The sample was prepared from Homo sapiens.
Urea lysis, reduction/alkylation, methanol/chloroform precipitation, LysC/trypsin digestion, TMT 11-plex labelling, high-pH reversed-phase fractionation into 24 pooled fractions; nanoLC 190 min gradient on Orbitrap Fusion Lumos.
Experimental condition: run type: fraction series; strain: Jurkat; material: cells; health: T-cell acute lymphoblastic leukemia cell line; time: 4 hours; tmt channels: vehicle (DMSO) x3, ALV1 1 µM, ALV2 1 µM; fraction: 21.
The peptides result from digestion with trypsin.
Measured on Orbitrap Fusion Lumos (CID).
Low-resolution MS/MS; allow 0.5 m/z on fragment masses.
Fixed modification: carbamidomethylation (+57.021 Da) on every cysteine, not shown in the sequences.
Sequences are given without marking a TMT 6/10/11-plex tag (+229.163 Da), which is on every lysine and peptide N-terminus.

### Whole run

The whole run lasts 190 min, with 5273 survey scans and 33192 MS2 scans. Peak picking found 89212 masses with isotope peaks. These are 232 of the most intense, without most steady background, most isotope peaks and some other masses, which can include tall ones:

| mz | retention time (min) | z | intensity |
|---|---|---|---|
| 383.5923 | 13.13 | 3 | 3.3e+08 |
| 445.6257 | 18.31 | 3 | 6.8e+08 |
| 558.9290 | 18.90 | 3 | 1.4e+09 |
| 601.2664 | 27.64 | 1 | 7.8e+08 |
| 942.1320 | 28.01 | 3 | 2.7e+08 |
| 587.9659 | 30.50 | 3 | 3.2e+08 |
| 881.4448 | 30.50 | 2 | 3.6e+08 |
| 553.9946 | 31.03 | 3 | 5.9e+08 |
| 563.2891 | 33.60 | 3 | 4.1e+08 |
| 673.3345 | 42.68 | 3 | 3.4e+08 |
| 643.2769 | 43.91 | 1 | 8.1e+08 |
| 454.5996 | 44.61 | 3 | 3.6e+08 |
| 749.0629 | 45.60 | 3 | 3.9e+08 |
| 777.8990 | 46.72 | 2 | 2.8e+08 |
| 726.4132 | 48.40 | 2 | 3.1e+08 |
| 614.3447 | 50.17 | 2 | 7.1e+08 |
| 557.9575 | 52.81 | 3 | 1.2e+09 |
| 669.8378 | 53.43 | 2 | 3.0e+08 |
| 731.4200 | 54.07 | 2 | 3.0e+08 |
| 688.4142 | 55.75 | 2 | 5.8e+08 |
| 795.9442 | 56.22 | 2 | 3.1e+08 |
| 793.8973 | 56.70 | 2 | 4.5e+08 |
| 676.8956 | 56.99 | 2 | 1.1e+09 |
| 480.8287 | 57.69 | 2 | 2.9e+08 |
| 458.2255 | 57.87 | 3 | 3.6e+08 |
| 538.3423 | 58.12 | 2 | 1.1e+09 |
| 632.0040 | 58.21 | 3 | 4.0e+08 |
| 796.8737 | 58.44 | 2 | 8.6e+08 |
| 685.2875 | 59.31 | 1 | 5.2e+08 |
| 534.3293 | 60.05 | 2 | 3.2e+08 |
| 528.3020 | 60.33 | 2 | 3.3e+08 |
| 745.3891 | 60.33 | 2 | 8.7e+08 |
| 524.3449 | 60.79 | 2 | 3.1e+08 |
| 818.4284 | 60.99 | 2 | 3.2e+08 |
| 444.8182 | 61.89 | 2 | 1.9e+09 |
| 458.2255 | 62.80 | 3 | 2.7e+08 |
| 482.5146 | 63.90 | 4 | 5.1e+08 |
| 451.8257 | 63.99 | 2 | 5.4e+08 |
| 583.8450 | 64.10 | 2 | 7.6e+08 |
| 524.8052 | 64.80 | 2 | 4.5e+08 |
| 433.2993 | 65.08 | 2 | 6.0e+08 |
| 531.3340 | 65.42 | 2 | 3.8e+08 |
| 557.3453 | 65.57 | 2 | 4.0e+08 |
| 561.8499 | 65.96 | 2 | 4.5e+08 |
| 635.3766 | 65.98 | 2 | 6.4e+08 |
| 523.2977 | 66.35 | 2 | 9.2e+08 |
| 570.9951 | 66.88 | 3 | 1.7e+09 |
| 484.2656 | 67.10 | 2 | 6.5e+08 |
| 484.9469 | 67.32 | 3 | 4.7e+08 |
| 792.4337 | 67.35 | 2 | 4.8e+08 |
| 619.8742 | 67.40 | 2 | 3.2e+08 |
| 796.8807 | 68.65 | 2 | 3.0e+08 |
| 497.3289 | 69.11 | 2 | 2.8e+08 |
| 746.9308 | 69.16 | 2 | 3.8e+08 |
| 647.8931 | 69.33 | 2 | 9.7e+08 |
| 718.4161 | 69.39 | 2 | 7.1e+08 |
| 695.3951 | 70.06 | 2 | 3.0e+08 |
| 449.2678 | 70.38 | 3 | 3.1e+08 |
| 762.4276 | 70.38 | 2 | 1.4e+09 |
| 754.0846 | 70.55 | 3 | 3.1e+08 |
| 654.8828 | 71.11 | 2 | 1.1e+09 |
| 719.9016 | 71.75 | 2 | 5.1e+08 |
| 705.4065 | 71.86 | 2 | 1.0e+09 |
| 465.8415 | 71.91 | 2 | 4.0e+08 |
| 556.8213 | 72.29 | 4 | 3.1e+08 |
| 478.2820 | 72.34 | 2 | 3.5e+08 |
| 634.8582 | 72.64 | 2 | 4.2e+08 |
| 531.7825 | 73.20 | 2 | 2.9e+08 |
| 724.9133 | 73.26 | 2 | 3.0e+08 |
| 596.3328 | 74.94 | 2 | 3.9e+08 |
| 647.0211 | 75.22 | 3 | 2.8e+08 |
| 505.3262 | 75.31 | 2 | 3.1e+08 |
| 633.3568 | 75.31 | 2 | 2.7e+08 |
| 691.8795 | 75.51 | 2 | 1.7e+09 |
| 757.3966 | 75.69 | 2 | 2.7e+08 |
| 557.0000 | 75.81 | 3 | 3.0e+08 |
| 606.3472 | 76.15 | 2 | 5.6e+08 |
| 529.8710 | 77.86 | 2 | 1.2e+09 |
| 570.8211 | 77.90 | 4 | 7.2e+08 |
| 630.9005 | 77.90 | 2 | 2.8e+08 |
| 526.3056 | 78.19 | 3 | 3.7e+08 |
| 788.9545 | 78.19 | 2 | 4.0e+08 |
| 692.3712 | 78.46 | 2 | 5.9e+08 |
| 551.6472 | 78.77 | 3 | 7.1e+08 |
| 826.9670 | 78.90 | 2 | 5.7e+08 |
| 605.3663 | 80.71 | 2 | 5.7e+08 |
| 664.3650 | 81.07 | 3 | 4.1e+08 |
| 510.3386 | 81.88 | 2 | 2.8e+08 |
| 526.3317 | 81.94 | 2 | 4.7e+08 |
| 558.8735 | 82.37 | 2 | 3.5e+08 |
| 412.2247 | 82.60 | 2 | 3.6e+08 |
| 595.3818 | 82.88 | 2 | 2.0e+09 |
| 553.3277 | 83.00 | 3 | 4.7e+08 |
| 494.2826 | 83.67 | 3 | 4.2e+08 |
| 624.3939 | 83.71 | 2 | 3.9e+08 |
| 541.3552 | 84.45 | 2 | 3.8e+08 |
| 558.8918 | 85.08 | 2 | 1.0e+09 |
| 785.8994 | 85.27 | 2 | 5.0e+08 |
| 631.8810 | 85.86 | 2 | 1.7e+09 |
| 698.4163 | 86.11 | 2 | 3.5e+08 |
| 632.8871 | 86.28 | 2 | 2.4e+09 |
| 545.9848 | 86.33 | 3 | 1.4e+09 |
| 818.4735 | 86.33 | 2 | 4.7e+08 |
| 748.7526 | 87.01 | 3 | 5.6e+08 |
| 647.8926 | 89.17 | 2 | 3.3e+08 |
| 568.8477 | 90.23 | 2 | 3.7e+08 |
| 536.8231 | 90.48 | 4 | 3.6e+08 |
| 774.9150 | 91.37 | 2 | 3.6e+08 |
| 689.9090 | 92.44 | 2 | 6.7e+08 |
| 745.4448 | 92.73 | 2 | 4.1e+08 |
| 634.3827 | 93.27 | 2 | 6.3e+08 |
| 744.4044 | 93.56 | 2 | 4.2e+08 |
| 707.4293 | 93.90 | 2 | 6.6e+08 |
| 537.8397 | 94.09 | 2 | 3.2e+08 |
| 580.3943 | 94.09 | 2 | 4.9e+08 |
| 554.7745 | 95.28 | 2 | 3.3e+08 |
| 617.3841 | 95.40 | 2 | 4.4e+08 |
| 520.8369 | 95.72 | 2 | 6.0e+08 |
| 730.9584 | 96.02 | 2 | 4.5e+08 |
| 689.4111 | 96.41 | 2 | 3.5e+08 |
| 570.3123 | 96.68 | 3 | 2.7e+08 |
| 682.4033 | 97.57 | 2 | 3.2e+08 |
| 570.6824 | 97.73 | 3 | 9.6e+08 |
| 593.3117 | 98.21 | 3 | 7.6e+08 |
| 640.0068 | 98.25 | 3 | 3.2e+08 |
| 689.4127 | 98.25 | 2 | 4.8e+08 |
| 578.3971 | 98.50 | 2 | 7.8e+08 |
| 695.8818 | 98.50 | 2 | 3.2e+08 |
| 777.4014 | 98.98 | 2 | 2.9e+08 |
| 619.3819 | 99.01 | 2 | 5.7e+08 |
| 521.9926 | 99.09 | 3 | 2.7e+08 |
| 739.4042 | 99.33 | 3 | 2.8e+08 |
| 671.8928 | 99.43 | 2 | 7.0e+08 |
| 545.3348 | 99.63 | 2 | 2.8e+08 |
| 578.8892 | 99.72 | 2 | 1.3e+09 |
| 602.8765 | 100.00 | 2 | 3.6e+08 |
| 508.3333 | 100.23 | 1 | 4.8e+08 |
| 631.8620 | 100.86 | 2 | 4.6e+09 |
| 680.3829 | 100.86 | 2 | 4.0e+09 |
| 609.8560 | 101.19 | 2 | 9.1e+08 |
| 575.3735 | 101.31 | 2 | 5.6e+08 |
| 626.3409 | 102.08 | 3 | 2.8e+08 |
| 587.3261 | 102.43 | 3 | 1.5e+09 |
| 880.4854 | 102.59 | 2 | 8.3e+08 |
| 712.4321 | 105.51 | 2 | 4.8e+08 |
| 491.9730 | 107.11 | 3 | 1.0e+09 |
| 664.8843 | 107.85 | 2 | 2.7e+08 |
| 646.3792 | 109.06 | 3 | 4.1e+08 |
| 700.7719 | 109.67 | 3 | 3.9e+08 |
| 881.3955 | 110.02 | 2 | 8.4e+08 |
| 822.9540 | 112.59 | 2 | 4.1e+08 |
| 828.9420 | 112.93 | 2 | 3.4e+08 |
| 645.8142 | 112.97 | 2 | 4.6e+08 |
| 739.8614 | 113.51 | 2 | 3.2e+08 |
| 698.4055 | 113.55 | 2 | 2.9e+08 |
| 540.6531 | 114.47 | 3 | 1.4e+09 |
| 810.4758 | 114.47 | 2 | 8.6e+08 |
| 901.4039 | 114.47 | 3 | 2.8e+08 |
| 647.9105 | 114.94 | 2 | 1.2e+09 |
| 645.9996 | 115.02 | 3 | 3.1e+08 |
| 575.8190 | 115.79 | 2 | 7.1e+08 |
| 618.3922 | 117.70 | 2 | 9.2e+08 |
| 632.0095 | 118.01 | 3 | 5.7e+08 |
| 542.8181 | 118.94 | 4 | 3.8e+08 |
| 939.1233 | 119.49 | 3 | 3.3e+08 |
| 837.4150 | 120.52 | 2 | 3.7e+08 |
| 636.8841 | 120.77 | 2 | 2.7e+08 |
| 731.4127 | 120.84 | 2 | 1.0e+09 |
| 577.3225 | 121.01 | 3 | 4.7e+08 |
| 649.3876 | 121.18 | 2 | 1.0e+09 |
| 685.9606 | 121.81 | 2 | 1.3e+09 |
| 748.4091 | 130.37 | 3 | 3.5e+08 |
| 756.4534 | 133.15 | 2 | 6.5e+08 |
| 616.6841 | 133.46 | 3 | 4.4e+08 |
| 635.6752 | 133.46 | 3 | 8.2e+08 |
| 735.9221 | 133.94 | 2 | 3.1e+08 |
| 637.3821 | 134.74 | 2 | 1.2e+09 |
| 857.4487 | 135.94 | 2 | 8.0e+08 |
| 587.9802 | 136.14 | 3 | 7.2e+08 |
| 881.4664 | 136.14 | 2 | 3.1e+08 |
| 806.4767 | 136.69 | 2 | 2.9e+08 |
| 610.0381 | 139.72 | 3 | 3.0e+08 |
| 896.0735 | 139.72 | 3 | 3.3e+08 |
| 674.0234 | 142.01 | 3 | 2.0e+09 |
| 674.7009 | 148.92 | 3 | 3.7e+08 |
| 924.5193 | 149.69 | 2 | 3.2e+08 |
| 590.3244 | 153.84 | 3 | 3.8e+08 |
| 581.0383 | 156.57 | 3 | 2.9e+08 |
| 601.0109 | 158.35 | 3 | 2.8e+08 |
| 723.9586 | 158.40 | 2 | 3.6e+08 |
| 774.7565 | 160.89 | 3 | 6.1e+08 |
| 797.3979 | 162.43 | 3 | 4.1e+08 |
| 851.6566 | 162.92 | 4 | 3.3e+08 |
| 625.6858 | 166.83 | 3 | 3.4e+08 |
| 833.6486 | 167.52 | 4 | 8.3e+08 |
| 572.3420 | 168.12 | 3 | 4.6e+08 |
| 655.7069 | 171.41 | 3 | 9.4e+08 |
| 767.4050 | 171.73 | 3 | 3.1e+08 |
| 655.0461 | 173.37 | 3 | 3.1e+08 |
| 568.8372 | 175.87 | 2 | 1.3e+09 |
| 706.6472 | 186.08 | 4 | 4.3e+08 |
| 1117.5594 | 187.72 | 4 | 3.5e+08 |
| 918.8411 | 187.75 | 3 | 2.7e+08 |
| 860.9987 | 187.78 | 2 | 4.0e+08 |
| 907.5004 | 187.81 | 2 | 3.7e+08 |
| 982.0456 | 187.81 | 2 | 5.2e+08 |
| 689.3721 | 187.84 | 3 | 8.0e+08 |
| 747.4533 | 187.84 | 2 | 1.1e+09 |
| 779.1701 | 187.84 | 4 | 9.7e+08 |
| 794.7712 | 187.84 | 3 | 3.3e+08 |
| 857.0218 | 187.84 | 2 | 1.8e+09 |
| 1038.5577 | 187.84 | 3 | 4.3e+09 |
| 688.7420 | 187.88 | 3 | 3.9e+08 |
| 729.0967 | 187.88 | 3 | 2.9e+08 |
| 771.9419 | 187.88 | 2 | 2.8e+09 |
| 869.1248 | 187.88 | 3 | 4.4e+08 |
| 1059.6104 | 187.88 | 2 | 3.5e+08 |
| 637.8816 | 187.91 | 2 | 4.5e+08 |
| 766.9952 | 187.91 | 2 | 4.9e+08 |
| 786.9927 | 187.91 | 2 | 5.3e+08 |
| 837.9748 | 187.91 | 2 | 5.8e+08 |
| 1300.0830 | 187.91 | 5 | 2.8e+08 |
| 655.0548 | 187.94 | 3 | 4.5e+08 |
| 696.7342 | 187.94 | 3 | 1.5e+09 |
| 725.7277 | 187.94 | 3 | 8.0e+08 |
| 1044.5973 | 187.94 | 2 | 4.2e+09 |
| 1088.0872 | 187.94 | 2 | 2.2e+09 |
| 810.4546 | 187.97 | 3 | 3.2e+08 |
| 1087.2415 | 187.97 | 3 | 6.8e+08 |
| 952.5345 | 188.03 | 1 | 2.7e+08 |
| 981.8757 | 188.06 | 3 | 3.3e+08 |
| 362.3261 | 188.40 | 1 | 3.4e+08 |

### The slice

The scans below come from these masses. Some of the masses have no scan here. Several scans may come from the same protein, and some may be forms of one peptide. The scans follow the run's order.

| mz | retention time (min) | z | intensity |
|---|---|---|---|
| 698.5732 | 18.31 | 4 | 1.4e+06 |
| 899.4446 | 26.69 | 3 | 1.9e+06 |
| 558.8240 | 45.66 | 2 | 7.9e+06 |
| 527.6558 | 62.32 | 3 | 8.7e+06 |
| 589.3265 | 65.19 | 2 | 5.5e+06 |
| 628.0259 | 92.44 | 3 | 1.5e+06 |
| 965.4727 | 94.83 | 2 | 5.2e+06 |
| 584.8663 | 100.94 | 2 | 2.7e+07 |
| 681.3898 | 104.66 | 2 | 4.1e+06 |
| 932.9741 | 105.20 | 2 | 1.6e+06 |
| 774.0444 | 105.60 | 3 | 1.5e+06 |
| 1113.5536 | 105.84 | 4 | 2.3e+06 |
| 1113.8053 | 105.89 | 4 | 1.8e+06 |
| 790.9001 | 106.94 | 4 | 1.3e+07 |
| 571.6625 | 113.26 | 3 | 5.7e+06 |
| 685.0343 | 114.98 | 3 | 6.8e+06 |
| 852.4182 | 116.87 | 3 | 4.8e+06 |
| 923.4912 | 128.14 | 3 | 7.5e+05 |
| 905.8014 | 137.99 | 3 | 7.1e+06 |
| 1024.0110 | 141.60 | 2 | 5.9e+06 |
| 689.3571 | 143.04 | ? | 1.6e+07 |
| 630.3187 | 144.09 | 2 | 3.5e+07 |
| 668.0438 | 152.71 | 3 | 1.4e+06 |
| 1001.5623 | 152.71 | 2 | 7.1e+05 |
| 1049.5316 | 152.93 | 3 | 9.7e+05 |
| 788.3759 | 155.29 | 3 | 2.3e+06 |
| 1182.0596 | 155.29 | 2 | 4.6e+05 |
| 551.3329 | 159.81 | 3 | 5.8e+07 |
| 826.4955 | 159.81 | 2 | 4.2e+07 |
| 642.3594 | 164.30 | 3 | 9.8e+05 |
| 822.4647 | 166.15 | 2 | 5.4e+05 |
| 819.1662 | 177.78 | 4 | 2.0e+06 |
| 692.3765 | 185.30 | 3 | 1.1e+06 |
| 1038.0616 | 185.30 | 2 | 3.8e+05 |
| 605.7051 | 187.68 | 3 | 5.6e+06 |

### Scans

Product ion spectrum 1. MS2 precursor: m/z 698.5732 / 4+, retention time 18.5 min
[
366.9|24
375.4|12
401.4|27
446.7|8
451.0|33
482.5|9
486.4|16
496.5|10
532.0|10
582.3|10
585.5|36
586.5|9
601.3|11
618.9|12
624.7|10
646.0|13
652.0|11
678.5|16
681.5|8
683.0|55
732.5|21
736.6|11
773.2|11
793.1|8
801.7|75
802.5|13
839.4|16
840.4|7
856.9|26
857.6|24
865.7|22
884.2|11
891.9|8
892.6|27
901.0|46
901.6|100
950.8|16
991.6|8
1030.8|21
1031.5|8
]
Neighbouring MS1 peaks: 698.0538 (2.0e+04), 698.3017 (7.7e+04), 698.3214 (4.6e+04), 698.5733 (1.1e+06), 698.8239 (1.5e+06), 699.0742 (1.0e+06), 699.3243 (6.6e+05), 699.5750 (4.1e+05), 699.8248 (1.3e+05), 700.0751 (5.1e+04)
Suggested sequence: AGQVM[Oxidation]CVAQGSGHTHSVGTVCCSR
Confidence: 0.99
Alternative assignments: none found
Ion assignments:
ion	m/z
y4	582.3
y5	681.5
y7	839.4
y14^2	773.2
y15^2	801.7
y16^2	865.7
y17^2	901.0
y17^3	601.3
y18^2	950.8
y19^2	1030.8
y20^3	736.6
b3	486.4
b4	585.5
b5	732.5
b6	892.6
b6^2	446.7
b7	991.6
b15^2	884.2
b17^3	652.0
b4 isotope	586.5
y7 isotope	840.4

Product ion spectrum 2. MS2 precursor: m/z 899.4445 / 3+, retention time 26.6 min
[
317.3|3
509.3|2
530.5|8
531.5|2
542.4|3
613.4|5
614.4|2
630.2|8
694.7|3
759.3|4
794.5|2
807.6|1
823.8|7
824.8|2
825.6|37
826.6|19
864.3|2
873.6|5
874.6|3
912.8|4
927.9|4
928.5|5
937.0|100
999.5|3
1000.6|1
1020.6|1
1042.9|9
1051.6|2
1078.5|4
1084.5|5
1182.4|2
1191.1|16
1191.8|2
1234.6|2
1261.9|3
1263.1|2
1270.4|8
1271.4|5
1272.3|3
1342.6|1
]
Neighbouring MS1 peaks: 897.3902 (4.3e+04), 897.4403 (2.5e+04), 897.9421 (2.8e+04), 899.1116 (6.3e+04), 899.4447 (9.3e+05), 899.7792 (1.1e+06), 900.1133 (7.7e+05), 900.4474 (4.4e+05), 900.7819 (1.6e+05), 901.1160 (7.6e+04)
Suggested sequence: SPQAPDPEEEENRDSQQPGK
Confidence: 0.99
Alternative assignments: none found
Ion assignments:
ion	m/z
y3	530.5
y6	873.6
y9^2	630.2
y16^2	1042.9
y19^2	1191.1
b1	317.3
b3	542.4
b4	613.4
b6	825.6
b8	1051.6
y3 isotope	531.5
b4 isotope	614.4
b6 isotope	826.6
y6 isotope	874.6

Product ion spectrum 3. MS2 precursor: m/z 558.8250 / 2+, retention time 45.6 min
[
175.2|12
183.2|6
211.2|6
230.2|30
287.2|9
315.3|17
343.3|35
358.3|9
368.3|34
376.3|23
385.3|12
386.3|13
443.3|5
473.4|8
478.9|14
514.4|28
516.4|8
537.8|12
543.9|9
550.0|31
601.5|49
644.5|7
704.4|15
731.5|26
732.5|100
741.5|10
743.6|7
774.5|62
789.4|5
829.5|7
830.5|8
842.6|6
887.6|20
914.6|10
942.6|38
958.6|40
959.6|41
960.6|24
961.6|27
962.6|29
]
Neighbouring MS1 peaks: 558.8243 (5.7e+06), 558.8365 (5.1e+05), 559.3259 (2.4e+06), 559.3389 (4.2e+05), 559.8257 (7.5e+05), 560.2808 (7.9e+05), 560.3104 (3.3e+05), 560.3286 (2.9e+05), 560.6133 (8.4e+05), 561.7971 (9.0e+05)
Suggested sequence: GVSQMPLR
Confidence: 0.99
Alternative assignments: none found
Ion assignments:
ion	m/z
y1	175.2
y3	385.3
y4	516.4
y5	644.5
y6	731.5
y7	830.5
b1	287.2
b2	386.3
b3	473.4
b4	601.5
b5	732.5
b6	829.5
b7	942.6
b2-H2O	368.3
a2	358.3
a5	704.4
a7	914.6
p-H2O^2	550.0

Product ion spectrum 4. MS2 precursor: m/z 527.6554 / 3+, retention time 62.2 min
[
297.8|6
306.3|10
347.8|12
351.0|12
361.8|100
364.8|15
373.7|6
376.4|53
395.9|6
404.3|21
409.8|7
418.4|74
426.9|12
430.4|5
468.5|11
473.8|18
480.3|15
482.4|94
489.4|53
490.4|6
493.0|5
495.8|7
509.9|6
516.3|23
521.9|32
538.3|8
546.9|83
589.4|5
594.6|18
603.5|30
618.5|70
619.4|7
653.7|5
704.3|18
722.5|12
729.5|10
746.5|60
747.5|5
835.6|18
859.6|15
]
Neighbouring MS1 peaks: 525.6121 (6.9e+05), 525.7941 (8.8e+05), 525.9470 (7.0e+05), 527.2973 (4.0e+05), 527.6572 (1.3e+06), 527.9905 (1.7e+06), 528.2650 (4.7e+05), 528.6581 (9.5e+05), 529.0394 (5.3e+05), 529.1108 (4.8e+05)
Suggested sequence: LHNQLQELK
Confidence: 0.99
Alternative assignments: none found
Ion assignments:
ion	m/z
y1	376.4
y2	489.4
y3	618.5
y4	746.5
y4^2	373.7
y5	859.6
y5^2	430.4
b2	480.3
b3^2	297.8
b4	722.5
b4^2	361.8
b5	835.6
b5^2	418.4
b6^2	482.4
b7^2	546.9
b8^2	603.5
y4-NH3	729.5
y4-H2O^2	364.8
b8-H2O^2 or b3	594.6
p-H2O^3	521.9
y2 isotope	490.4
y3 isotope	619.4
y4 isotope	747.5

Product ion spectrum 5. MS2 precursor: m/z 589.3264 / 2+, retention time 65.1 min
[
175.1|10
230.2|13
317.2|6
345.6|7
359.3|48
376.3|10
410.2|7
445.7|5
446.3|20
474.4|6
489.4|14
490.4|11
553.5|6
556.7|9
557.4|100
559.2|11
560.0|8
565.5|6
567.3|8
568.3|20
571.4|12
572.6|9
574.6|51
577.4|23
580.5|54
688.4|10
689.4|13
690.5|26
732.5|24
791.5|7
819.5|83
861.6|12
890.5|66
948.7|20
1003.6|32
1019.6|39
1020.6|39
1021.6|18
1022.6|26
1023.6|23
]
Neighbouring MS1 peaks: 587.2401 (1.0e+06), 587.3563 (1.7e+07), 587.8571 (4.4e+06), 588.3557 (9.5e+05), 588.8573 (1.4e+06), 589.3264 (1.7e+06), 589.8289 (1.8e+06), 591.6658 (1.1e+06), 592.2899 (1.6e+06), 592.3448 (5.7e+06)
Suggested sequence: SEMIEAIR
Confidence: 0.99
Alternative assignments: none found
Ion assignments:
ion	m/z
y1	175.1
y3	359.3
y6	732.5
y7	861.6
b1	317.2
b2	446.3
b3	577.4
b4	690.5
b5	819.5
b6	890.5
b7	1003.6
b3-H2O	559.2
a5	791.5
p-H2O^2	580.5

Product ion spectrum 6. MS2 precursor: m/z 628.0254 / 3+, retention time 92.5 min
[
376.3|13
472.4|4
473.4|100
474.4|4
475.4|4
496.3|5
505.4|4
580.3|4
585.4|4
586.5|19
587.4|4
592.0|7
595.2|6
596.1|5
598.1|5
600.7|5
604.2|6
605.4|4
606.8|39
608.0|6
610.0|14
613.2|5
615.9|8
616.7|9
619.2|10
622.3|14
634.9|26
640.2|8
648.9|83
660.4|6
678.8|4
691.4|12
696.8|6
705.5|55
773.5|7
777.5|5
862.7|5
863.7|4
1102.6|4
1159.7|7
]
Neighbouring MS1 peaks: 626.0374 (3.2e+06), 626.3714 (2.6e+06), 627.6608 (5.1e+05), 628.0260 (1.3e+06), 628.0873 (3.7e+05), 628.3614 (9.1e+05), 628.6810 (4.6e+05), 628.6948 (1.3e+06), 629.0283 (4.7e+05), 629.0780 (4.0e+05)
Suggested sequence: EMGLLSQNGHIPK
Confidence: 0.99
Alternative assignments: none found
Ion assignments:
ion	m/z
y1	376.3
y2	473.4
y3	586.5
b4	660.4
b5	773.5
b8	1102.6
b9	1159.7
b9^2	580.3
b10^2	648.9
b10-H2O^2 or b10-NH3^2	640.2
b11^2 or y4-H2O	705.5
p-H2O^3	622.3
y2 isotope	474.4
y3 isotope	587.4

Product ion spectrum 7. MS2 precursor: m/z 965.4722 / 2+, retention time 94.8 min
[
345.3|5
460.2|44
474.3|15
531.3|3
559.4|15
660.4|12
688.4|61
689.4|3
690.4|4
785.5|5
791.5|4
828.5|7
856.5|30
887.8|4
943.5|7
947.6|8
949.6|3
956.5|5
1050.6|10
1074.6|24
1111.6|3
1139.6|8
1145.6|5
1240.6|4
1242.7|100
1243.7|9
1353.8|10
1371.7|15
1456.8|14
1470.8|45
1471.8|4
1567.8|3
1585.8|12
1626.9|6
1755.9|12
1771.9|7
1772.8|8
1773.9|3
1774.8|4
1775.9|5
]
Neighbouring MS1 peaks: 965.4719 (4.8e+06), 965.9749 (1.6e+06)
Suggested sequence: DDVEPAPWTSEGIER
Confidence: 0.99
Alternative assignments: none found
Ion assignments:
ion	m/z
y4	474.3
y6	690.4
y7	791.5
y9	1074.6
y10	1145.6
y11	1242.7
y12	1371.7
y13	1470.8
y14	1585.8
b1	345.3
b2	460.2
b3	559.4
b4	688.4
b5	785.5
b6	856.5
b8	1139.6
b9	1240.6
b11	1456.8
b13	1626.9
b14	1755.9
y12-H2O	1353.8
y14-H2O	1567.8
a3	531.3
a4	660.4
a6	828.5
a8	1111.6
p-H2O^2	956.5
b4 isotope	689.4
y11 isotope	1243.7
y13 isotope	1471.8

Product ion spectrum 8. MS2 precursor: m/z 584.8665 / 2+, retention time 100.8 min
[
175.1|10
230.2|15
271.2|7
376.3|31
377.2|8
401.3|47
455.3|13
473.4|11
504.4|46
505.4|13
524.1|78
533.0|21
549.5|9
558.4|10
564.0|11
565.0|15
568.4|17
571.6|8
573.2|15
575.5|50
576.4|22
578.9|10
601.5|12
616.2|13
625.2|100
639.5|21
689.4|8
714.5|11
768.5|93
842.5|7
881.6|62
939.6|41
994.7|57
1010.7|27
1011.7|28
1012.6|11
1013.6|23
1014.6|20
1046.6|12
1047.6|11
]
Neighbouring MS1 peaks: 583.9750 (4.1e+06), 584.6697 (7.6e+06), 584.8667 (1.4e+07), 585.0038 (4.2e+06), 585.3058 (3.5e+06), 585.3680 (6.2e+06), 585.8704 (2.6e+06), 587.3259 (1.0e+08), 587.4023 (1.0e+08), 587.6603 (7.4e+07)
Suggested sequence: PQIAEIIR
Confidence: 0.99
Alternative assignments: none found
Ion assignments:
ion	m/z
y1	175.1
y3	401.3
y5	601.5
y6	714.5
y7	842.5
b2	455.3
b3	568.4
b4	639.5
b5	768.5
b6	881.6
b7	994.7
y2-NH3	271.2
p-H2O^2	575.5

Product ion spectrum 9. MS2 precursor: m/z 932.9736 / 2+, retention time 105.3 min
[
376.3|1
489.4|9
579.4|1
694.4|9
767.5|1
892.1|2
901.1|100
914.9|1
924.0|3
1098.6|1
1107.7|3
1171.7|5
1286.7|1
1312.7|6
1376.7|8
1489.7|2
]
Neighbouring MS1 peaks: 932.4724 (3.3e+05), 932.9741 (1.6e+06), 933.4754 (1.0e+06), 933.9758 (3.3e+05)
Suggested sequence: YGEDSGLM[Oxidation]YDLK
Confidence: 0.99
Alternative assignments: none found
Ion assignments:
ion	m/z
y1	376.3
y2	489.4
y4	767.5
y8	1171.7
y9	1286.7
b3	579.4
b4	694.4
b8	1098.6
b10	1376.7
b11	1489.7
p-H2O^2	924.0

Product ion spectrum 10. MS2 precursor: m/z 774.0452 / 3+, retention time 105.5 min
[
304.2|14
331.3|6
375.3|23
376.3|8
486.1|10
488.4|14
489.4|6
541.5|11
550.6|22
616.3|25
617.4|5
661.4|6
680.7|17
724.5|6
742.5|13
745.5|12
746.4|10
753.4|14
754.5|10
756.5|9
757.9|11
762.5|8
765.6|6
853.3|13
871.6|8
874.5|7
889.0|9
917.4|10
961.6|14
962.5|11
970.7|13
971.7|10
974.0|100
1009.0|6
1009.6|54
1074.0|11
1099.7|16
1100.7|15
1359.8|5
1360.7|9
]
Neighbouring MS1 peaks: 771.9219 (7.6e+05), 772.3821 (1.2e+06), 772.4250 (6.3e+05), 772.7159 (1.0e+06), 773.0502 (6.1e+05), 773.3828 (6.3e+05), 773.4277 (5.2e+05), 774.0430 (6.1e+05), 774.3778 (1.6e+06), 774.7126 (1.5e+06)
Suggested sequence: TPISNEVEMESEEQIAER
Confidence: 0.99
Alternative assignments: none found
Ion assignments:
ion	m/z
y2	304.2
y3	375.3
y4	488.4
y6	745.5
y7	874.5
y8	961.6
b1	331.3
b3	541.5
b5	742.5
b6	871.6
b7	970.7
b7^2	486.1
b8	1099.7
b8^2	550.6
b10	1359.8
b10^2	680.7
b16^2	1009.0
b17^2	1074.0
b5-H2O	724.5
y5 or b9^2	616.3
y3 isotope	376.3
y4 isotope	489.4
b7 isotope	971.7

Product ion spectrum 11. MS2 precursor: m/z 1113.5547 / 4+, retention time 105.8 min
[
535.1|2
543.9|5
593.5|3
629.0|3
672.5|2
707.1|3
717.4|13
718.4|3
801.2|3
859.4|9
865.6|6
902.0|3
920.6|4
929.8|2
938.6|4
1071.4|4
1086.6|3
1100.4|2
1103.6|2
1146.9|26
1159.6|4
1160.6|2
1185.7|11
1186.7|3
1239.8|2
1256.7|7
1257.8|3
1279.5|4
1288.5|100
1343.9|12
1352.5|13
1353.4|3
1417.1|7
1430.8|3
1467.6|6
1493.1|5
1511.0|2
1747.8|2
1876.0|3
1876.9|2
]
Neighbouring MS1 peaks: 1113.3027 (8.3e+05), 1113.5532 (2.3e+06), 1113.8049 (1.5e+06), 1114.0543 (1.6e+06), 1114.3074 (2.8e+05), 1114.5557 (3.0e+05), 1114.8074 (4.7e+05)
Suggested sequence: SSPSEPSNAVASSSTEQPSVSPSSSVFSQHAIGSSTEVQK isolated at M+1
Confidence: 0.80
Alternative assignments: SSPSEPSNAVASSSTEQPSVSPSSSVFSQ[Deamidated]HAIGSSTEVQK, 0.05
Ion assignments (best match):
ion	m/z
y6	920.6
y13^2	801.2
y20^2	1146.9
y23^3	859.4
y26^2	1467.6
y27^2	1511.0
b5	717.4
b9	1086.6
b9^2	543.9
b10	1185.7
b11	1256.7
b11^2	629.0
b12^2	672.5
b13	1430.8
b16	1747.8
b17	1876.0
y23^2 or y36^3	1288.5
y24^2 or b26^2	1352.5
b5 isotope	718.4
b10 isotope	1186.7
b11 isotope	1257.8
b17 isotope	1876.9

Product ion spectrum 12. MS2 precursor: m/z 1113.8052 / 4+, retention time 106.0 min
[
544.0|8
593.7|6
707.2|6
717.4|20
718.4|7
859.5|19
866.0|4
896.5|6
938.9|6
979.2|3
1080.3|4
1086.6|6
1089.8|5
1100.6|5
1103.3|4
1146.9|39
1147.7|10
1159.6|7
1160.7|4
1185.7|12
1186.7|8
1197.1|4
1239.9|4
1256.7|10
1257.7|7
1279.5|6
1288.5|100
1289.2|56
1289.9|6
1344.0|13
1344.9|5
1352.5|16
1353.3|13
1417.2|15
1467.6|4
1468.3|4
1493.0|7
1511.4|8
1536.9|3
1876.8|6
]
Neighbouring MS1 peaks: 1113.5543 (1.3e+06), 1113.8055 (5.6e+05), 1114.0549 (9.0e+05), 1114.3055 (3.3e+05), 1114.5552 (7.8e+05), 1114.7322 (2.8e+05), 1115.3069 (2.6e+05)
Suggested sequence: SSPSEPSNAVASSSTEQPSVSPSSSVFSQHAIGSSTEVQK isolated at M+2
Confidence: 0.70
Alternative assignments: SSPSEPSNAVASSSTEQ[Deamidated]PSVSPSSSVFSQHAIGSSTEVQK isolated at M+1, 0.10
Ion assignments (best match):
ion	m/z
y19^2	1103.3
y20^2	1146.9
y23^3	859.5
y26^2	1467.6
b5	717.4
b9	1086.6
b10	1185.7
b11	1256.7
b20^2	1080.3
y23^2 or y36^3	1288.5
y24^2 or b26^2	1352.5
b5 isotope	718.4
b10 isotope	1186.7
b11 isotope	1257.7

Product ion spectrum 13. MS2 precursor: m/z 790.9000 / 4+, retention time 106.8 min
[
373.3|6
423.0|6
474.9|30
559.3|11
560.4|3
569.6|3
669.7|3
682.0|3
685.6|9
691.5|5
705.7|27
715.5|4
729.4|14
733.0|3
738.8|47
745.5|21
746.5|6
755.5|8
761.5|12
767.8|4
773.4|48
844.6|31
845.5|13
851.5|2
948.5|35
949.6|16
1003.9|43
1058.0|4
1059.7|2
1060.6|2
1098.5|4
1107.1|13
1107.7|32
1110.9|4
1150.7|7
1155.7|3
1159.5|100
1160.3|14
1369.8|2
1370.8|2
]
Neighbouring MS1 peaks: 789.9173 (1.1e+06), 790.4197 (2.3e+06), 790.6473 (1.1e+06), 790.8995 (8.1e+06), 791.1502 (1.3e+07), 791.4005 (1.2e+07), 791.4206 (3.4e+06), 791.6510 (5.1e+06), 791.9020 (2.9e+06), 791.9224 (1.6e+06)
Suggested sequence: NSQWVPTLPNSSHHLDAVPCSTTINR
Confidence: 0.90
Alternative assignments: none found
Ion assignments:
ion	m/z
y6	691.5
y7	851.5
y8	948.5
y8^2	474.9
y18^2	1003.9
y21^2	1159.5
y21^3	773.4
b3	559.3
b4	745.5
b5	844.6
b8	1155.7
b17^3	705.7
b18^2	1107.1
b18^3	738.8
b3 isotope	560.4
b4 isotope	746.5
b5 isotope	845.5
y8 isotope	949.6

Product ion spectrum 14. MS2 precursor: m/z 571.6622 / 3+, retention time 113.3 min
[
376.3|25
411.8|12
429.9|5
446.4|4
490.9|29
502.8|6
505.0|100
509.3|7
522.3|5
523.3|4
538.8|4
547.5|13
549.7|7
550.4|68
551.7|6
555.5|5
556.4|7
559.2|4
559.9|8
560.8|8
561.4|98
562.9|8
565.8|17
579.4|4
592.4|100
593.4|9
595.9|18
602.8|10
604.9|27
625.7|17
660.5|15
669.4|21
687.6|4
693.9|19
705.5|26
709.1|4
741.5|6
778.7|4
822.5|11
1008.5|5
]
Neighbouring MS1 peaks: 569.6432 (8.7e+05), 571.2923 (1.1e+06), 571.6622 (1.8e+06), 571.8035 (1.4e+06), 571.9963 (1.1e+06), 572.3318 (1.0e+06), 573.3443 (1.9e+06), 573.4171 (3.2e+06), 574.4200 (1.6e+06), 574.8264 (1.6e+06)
Suggested sequence: HLVNEWLSEK
Confidence: 0.99
Alternative assignments: none found
Ion assignments:
ion	m/z
y1	376.3
y3	592.4
y4	705.5
y5^2	446.4
b3	579.4
b5	822.5
b5^2	411.8
b6	1008.5
b6^2	505.0
b7^2	561.4
b8^2	604.9
b9^2	669.4
b8-H2O^2	595.9
b9-H2O^2	660.5
p-H2O^3	565.8
y3 isotope	593.4

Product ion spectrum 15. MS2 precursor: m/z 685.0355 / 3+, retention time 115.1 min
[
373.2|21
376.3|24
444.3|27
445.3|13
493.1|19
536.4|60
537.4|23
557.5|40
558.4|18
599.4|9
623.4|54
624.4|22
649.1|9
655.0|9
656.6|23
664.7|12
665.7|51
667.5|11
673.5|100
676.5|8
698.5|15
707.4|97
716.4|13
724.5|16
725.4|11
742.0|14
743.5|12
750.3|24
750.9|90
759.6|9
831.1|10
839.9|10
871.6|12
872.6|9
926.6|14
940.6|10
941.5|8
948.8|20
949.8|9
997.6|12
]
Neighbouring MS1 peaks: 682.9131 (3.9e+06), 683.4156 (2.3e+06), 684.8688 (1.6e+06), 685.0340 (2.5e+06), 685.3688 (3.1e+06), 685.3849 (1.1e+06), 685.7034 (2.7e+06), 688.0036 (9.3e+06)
Suggested sequence: DVISVQLEDTTSCK
Confidence: 0.99
Alternative assignments: none found
Ion assignments:
ion	m/z
y1	376.3
y2	536.4
y3	623.4
y4	724.5
y6	940.6
b2	444.3
b5	743.5
b6	871.6
b7^2	493.1
b8^2	557.5
b10^2	665.7
b12^2	759.6
y2 isotope	537.4
y3 isotope	624.4

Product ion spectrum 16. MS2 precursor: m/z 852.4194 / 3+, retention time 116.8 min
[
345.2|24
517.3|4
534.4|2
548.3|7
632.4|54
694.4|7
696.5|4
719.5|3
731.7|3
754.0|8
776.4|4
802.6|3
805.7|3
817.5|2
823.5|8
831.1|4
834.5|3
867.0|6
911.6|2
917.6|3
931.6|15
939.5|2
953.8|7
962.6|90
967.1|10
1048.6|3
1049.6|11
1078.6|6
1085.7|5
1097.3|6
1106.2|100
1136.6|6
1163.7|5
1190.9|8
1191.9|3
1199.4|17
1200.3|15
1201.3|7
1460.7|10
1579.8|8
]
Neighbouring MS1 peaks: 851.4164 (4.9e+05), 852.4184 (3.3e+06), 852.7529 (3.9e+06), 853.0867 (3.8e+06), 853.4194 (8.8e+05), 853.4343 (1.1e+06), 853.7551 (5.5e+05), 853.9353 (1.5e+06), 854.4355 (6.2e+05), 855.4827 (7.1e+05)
Suggested sequence: GVMDSGYRPNLSPEEAYDLGR
Confidence: 0.99
Alternative assignments: none found
Ion assignments:
ion	m/z
y3	345.2
y6	694.4
y7	823.5
y9	1049.6
y10	1136.6
y13	1460.7
y17^2	962.6
y19^2	1085.7
b3	517.3
b4	632.4
b5	719.5
b6	776.4
b7	939.5
b8^2	548.3
b12^2	754.0
b13^2	802.6
b14^2	867.0
b15^2	931.6
b16^2	967.1
b17^2	1048.6
b18^2	1106.2
b20^2	1190.9
b8-NH3	1078.6
a7	911.6

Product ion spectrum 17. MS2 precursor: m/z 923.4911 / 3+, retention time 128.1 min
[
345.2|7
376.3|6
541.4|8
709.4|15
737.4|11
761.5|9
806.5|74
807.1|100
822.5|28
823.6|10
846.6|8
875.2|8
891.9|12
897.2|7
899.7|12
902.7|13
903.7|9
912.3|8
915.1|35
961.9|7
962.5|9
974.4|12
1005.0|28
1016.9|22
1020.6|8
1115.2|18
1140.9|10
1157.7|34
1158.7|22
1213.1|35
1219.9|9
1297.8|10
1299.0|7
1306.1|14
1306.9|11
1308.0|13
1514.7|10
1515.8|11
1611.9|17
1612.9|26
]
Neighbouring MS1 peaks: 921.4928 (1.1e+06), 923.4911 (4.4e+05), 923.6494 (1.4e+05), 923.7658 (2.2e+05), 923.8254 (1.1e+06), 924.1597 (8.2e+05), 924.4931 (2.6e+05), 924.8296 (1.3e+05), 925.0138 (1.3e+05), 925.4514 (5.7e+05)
Suggested sequence: DPVPALPTHPPAQEQDCVVVITR
Confidence: 0.99
Alternative assignments: none found
Ion assignments:
ion	m/z
y7	846.6
y13	1514.7
y14	1611.9
y14^2	806.5
y15^2	875.2
y17^2	974.4
y22^2	1213.1
b1	345.2
b3	541.4
b6	822.5
b8	1020.6
b9	1157.7
b16^2	961.9
b19^2	1140.9
b22^2	1297.8
b5 or y12^2	709.4
b6 isotope	823.6
b9 isotope	1158.7
y13 isotope	1515.8

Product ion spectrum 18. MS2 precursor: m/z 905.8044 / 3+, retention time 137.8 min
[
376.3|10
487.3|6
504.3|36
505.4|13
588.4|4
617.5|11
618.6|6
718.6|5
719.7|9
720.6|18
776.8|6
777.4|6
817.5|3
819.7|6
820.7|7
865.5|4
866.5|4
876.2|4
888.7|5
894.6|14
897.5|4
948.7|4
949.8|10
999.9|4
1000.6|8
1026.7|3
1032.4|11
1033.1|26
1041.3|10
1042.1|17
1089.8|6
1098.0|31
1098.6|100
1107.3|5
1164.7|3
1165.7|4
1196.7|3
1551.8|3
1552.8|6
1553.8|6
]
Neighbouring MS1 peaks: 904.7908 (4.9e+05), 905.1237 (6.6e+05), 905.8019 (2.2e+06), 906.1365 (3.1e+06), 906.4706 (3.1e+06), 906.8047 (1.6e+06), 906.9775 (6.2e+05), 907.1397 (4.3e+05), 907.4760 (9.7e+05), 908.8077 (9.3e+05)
Suggested sequence: ASTVNYCGLNEISEETTIQK
Confidence: 0.99
Alternative assignments: none found
Ion assignments:
ion	m/z
y1	376.3
y2	504.3
y3	617.5
y4	718.6
y5	819.7
y6	948.7
y12^2	817.5
b4	588.4
b6	865.5
b11^2	719.7
b12	1551.8
b12^2	776.8
b16^2	999.9
y2-NH3	487.3
b17-H2O^2	1041.3
b18-H2O^2	1098.0
y2 isotope	505.4
y3 isotope	618.6

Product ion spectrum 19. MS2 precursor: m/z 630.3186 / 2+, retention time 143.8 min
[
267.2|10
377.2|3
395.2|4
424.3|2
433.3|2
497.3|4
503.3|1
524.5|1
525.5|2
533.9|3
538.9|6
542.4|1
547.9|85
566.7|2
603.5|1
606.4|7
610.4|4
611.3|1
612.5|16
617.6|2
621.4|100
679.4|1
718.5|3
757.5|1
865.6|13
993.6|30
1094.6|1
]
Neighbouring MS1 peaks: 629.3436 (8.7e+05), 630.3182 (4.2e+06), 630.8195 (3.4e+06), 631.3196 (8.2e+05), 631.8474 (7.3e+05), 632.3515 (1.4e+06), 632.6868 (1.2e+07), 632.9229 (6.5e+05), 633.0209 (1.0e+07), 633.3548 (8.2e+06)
Suggested sequence: LCQSFQTF
Confidence: 0.99
Alternative assignments: none found
Ion assignments:
ion	m/z
y2	267.2
y3	395.2
b2	503.3
b4	718.5
b5	865.6
b6	993.6
b7	1094.6
y3-H2O	377.2
p-H2O^2	621.4

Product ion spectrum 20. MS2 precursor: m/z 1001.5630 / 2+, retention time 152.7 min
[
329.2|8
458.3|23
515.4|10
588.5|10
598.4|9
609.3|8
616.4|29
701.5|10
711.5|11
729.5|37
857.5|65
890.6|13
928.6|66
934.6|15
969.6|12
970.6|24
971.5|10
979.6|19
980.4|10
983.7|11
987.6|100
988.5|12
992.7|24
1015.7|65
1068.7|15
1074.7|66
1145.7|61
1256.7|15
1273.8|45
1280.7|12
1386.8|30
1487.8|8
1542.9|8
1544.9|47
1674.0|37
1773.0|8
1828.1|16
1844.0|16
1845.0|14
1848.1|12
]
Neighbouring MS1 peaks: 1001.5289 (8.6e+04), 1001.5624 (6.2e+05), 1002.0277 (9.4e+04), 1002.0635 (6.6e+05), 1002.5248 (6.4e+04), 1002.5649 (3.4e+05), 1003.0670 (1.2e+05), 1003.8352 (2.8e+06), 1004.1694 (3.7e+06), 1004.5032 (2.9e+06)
Suggested sequence: VEGTLQASPPGYLTALR
Confidence: 0.99
Alternative assignments: none found
Ion assignments:
ion	m/z
y8	890.6
y9	987.6
y10	1074.7
y11	1145.7
y12	1273.8
y13	1386.8
y14	1487.8
y15	1544.9
y16	1674.0
b1	329.2
b2	458.3
b3	515.4
b4	616.4
b5	729.5
b6	857.5
b7	928.6
b8	1015.7
b13	1542.9
b16	1828.1
y9-H2O	969.6
y9-NH3	970.6
y12-NH3	1256.7
b4-H2O	598.4
b5-H2O	711.5
a4	588.5
a5	701.5
p-H2O^2	992.7
y9-NH3 isotope	971.5
y9 isotope	988.5

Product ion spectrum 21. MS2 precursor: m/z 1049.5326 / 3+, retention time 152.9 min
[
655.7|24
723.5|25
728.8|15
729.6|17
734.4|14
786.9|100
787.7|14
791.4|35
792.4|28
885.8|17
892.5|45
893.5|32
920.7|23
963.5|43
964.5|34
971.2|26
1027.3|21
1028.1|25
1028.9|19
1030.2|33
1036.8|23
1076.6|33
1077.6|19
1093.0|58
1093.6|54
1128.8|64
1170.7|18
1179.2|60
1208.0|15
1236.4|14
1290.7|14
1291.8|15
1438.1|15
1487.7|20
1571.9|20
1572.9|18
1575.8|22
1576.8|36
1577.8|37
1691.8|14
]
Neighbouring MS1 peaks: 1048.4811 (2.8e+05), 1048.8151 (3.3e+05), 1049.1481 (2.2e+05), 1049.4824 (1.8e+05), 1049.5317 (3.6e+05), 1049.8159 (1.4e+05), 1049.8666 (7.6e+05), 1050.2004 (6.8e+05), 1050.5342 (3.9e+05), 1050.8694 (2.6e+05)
Suggested sequence: AIHTAPVATM[Oxidation]AFDPTSTLLATGGCDGAVR
Confidence: 0.90
Alternative assignments: none found
Ion assignments:
ion	m/z
y7	734.4
y8	791.4
y9	892.5
y10	963.5
y11	1076.6
y13	1290.7
y16	1575.8
b5	723.5
b11^2	655.7
b13	1571.9
b13^2	786.9
b15^2	885.8
b19^2	1093.0
b11-H2O	1291.8
b18-H2O^2	1027.3
y9 isotope	893.5
y11 isotope	1077.6
b13 isotope	1572.9

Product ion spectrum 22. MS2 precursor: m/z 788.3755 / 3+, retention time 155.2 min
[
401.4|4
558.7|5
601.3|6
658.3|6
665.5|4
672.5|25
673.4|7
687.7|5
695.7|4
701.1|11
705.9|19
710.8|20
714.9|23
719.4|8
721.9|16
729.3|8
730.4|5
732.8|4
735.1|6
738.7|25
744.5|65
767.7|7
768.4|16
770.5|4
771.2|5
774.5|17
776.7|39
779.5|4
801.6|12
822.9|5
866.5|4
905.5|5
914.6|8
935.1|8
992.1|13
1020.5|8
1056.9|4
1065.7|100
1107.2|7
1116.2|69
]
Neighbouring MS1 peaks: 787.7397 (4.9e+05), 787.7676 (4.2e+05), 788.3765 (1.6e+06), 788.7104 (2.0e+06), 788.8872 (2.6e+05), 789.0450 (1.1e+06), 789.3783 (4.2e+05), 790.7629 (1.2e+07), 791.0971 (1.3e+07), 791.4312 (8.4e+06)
Suggested sequence: EGSGIGAIDSNLDWSHNFTN
Confidence: 0.99
Alternative assignments: none found
Ion assignments:
ion	m/z
y6	719.4
y7	905.5
y8	1020.5
b7	801.6
b8	914.6
b12^2	672.5
b14^2	822.9
b15^2	866.5
b16^2	935.1
b17^2	992.1
b18^2	1065.7
b19^2	1116.2
b19-H2O^2	1107.2

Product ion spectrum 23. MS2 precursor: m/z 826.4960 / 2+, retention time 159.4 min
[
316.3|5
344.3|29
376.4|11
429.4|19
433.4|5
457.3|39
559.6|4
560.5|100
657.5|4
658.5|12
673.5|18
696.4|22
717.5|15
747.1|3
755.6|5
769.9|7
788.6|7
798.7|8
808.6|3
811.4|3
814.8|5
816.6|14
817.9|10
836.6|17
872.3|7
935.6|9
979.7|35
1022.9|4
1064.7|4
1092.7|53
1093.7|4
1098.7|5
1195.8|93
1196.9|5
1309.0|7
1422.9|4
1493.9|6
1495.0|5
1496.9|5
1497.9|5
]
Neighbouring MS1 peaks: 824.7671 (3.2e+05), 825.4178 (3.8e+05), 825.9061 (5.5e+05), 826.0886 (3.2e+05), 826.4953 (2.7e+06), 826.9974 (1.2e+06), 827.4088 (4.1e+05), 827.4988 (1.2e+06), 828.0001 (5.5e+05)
Suggested sequence: NLPYVYIPSK
Confidence: 0.99
Alternative assignments: none found
Ion assignments:
ion	m/z
y1	376.4
y3	560.5
y4	673.5
y5	836.6
y6	935.6
y7	1098.7
y8	1195.8
y9	1309.0
b1	344.3
b2	457.3
b4	717.5
b5	816.6
b6	979.7
b7	1092.7
b5-H2O	798.7
a1	316.3
a2	429.4
a5	788.6
a7	1064.7
p-H2O^2	817.9
b7 isotope	1093.7
y8 isotope	1196.9

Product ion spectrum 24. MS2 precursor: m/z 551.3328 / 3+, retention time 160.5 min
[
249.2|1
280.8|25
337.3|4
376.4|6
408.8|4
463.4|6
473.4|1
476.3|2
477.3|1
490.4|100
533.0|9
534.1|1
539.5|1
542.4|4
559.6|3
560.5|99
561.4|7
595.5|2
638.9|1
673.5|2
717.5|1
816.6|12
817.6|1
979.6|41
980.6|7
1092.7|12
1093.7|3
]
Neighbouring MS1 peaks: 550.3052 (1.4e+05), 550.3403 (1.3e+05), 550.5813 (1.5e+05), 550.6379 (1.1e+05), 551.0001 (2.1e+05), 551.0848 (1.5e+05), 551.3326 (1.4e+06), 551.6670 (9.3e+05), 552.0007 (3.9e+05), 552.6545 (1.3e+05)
The same neutral mass as scan 23, in a different charge state. The peaks in common include scan 23's b4, b5, b6, b7, y1, y3 and y4.
Suggested sequence: NLPYVYIPSK
Confidence: 0.99
Alternative assignments: none found
Ion assignments:
ion	m/z
y1	376.4
y2	463.4
y3	560.5
y3^2	280.8
y4	673.5
y4^2	337.3
b4	717.5
b5	816.6
b5^2	408.8
b6	979.6
b6^2	490.4
b7	1092.7
y3-H2O	542.4
y3 isotope	561.4
b5 isotope	817.6
b6 isotope	980.6
b7 isotope	1093.7

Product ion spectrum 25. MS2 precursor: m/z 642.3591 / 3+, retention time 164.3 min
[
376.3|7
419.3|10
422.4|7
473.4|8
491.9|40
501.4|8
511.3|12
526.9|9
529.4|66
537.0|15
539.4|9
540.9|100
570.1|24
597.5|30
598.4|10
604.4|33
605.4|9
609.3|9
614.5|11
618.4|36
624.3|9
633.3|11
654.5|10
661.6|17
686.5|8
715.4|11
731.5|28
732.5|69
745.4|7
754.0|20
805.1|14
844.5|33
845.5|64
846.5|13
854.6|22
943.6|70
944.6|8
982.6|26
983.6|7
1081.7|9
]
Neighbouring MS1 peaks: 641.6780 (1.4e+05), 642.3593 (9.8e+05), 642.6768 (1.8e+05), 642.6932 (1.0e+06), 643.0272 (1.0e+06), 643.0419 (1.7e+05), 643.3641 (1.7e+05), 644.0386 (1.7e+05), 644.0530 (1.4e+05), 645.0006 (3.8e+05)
Suggested sequence: LCDIIVHIQGQPFR
Confidence: 0.99
Alternative assignments: none found
Ion assignments:
ion	m/z
y3	419.3
y5	604.4
y6	732.5
y7	845.5
y8	982.6
y8^2	491.9
y9	1081.7
y11^2	654.5
b3	618.4
b4	731.5
b5	844.5
b6	943.6
b7^2	540.9
b8^2	597.5
b9^2	661.6
b11^2	754.0
y4-H2O	529.4
y6-NH3	715.4
y5 isotope	605.4
y7 isotope	846.5
b6 isotope	944.6
y8 isotope	983.6

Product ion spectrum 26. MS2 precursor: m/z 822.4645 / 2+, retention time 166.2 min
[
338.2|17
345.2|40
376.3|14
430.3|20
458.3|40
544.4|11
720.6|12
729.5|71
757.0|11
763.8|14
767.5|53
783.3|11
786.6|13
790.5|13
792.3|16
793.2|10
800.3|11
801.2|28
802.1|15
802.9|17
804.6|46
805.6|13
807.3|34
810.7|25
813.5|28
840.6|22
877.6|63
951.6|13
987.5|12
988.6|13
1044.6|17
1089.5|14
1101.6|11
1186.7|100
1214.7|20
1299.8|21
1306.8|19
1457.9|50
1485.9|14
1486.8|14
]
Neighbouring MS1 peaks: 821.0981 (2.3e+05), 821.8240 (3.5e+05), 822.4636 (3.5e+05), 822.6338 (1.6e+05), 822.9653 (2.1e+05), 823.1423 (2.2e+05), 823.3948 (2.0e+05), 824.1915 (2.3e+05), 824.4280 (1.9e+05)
Suggested sequence: DLPPDALIIEYR
Confidence: 0.99
Alternative assignments: none found
Ion assignments:
ion	m/z
y2	338.2
y7	877.6
y10	1186.7
y11	1299.8
b1	345.2
b2	458.3
b5	767.5
b7	951.6
b10	1306.8
a2	430.3
p-H2O^2	813.5

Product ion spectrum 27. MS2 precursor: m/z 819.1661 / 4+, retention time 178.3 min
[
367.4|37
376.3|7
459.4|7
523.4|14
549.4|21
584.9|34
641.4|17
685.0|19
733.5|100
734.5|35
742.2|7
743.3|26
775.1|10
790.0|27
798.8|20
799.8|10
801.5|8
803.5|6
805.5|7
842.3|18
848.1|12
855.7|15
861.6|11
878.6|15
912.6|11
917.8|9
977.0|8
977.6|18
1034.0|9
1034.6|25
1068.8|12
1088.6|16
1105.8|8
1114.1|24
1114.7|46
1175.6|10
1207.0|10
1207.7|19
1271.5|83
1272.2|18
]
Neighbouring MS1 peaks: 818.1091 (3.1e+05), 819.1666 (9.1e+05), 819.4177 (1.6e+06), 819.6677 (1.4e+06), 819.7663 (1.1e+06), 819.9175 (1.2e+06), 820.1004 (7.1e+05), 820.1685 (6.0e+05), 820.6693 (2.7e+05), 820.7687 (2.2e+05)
Suggested sequence: LTVIDTPGFGDHINNENCWQPIM[Oxidation]K
Confidence: 0.99
Alternative assignments: none found
Ion assignments:
ion	m/z
y1	376.3
y2	523.4
y4	733.5
y4^2	367.4
y5	861.6
y7	1207.7
y18^3	801.5
b12^2	742.2
b13^2	798.8
b14^2	855.7
b15^2	912.6
b16^2	977.0
b17^2	1034.0
b18^2	1114.1
b19^2	1207.0
b20^2	1271.5
y4 isotope	734.5

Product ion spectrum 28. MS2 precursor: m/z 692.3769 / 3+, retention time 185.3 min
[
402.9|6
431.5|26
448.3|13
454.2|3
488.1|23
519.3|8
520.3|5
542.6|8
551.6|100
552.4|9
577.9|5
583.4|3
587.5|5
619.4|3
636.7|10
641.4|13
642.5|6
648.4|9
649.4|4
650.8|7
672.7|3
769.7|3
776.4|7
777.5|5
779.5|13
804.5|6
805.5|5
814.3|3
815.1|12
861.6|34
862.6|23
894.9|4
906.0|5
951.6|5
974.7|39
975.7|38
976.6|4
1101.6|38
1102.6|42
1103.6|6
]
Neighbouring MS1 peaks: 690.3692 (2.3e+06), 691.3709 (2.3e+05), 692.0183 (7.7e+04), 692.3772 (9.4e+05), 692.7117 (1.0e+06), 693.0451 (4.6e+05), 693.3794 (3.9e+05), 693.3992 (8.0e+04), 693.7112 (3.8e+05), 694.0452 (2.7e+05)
Suggested sequence: LAQVYGLPDLQEACLR
Confidence: 0.99
Alternative assignments: none found
Ion assignments:
ion	m/z
y3	448.3
y4	519.3
y5	648.4
y6	776.4
y9	1101.6
y9^2	551.6
y11^2	636.7
b4	641.4
b5	804.5
b6	861.6
b6^2	431.5
b7	974.7
b7^2	488.1
b4 isotope	642.5
y5 isotope	649.4
b6 isotope	862.6

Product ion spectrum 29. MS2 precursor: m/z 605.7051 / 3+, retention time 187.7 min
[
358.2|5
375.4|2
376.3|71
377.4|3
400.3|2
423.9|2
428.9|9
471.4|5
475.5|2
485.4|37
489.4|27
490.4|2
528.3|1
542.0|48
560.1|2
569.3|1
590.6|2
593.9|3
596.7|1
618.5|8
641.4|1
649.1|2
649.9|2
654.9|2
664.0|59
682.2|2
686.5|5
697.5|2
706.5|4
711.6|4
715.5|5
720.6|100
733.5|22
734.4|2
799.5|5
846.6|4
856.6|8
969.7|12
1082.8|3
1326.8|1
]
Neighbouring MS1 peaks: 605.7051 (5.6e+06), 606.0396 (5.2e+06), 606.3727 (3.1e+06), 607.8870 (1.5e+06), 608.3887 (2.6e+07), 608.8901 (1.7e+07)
Suggested sequence: AVASQLGLLDEIK
Confidence: 0.99
Alternative assignments: none found
Ion assignments:
ion	m/z
y1	376.3
y2	489.4
y3	618.5
y4	733.5
y5	846.6
y5^2	423.9
b2	400.3
b5	686.5
b6	799.5
b7	856.6
b7^2	428.9
b8	969.7
b8^2	485.4
b9	1082.8
b9^2	542.0
b11	1326.8
b11^2	664.0
b12^2	720.6
y4-H2O	715.5
b10-H2O^2	590.6
b11-H2O^2	654.9
b12-H2O^2	711.6
y1 isotope	377.4
y2 isotope	490.4
y4 isotope	734.4

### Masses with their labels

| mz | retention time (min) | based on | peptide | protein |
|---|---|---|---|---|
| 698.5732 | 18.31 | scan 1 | AGQVM[Oxidation]CVAQGSGHTHSVGTVCCSR | TBL3 |
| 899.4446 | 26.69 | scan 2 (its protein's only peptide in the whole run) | SPQAPDPEEEENRDSQQPGK | FANCE (rests on one peptide) |
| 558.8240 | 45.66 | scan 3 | GVSQMPLR | ATIC |
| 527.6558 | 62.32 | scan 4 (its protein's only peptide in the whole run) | LHNQLQELK | KIFC1 (rests on one peptide) |
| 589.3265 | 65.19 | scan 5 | SEMIEAIR | PUM3 |
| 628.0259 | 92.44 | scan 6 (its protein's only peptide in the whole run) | EMGLLSQNGHIPK | KIF18A (rests on one peptide) |
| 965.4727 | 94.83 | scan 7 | DDVEPAPWTSEGIER | UHRF2 |
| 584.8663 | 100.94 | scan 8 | PQIAEIIR | PUM3 |
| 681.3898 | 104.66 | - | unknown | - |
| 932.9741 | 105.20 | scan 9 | YGEDSGLM[Oxidation]YDLK | HARS2 |
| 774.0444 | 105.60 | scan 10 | TPISNEVEMESEEQIAER | KMT2E |
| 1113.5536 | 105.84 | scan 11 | SSPSEPSNAVASSSTEQPSVSPSSSVFSQHAIGSSTEVQK isolated at M+1 (uncertain) | ZMYM1 |
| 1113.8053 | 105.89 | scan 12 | SSPSEPSNAVASSSTEQPSVSPSSSVFSQHAIGSSTEVQK isolated at M+2 (uncertain) | ZMYM1, if the peptide is right |
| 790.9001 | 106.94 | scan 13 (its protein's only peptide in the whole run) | NSQWVPTLPNSSHHLDAVPCSTTINR | SMARCB1 (rests on one peptide) |
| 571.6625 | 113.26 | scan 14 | HLVNEWLSEK | KMT2E |
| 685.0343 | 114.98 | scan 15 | DVISVQLEDTTSCK | ZMYM1 |
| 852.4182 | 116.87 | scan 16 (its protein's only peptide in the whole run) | GVMDSGYRPNLSPEEAYDLGR | PSMB8 (rests on one peptide) |
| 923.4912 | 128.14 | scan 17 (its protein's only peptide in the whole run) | DPVPALPTHPPAQEQDCVVVITR | PRAG1 (rests on one peptide) |
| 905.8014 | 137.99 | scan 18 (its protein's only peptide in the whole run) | ASTVNYCGLNEISEETTIQK | CEP44 (rests on one peptide) |
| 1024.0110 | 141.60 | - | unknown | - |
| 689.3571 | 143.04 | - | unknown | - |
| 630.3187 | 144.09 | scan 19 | LCQSFQTF | UQCRC1 |
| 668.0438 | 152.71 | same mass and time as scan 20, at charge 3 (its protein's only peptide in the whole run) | VEGTLQASPPGYLTALR | ENTPD6 (rests on one peptide) |
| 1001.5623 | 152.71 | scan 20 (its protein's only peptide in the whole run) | VEGTLQASPPGYLTALR | ENTPD6 (rests on one peptide) |
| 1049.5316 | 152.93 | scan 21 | AIHTAPVATM[Oxidation]AFDPTSTLLATGGCDGAVR | TBL3 |
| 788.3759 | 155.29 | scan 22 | EGSGIGAIDSNLDWSHNFTN | CS |
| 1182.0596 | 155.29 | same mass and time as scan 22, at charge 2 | EGSGIGAIDSNLDWSHNFTN | CS |
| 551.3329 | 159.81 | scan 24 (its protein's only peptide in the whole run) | NLPYVYIPSK | NHP2 (rests on one peptide) |
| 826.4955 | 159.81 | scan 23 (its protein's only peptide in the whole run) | NLPYVYIPSK | NHP2 (rests on one peptide) |
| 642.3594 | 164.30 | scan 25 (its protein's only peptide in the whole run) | LCDIIVHIQGQPFR | ZBTB34 (rests on one peptide) |
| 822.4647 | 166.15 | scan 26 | DLPPDALIIEYR | KMT2E |
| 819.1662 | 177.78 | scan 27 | LTVIDTPGFGDHINNENCWQPIM[Oxidation]K | SEPTIN9 |
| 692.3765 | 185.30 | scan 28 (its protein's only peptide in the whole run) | LAQVYGLPDLQEACLR | KLHL42 (rests on one peptide) |
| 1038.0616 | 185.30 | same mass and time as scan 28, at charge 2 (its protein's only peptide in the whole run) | LAQVYGLPDLQEACLR | KLHL42 (rests on one peptide) |
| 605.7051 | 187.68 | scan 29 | AVASQLGLLDEIK | ZMYM1 |

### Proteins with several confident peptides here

- Scans 1 and 21: 2 peptides of Transducin beta-like protein 3 (TBL3, Q12788). These scans cover residues 106-134 and 408-431 of its 808 residues.
- Scans 5 and 8: 2 peptides of Pumilio homolog 3 (PUM3, Q15397). These scans cover residues 229-236 and 345-352 of its 648 residues.
- Scans 10, 14 and 26: 3 peptides of Inactive histone-lysine N-methyltransferase 2E (KMT2E, Q8IZD2). These scans cover residues 348-359, 553-570 and 733-742 of its 1858 residues.
- Scans 11, 15 and 29: 3 peptides of Zinc finger MYM-type protein 1 (ZMYM1, Q5SVZ6). These scans cover residues 13-25, 147-160 and 386-425 of its 1142 residues. Scan 12 may belong here too.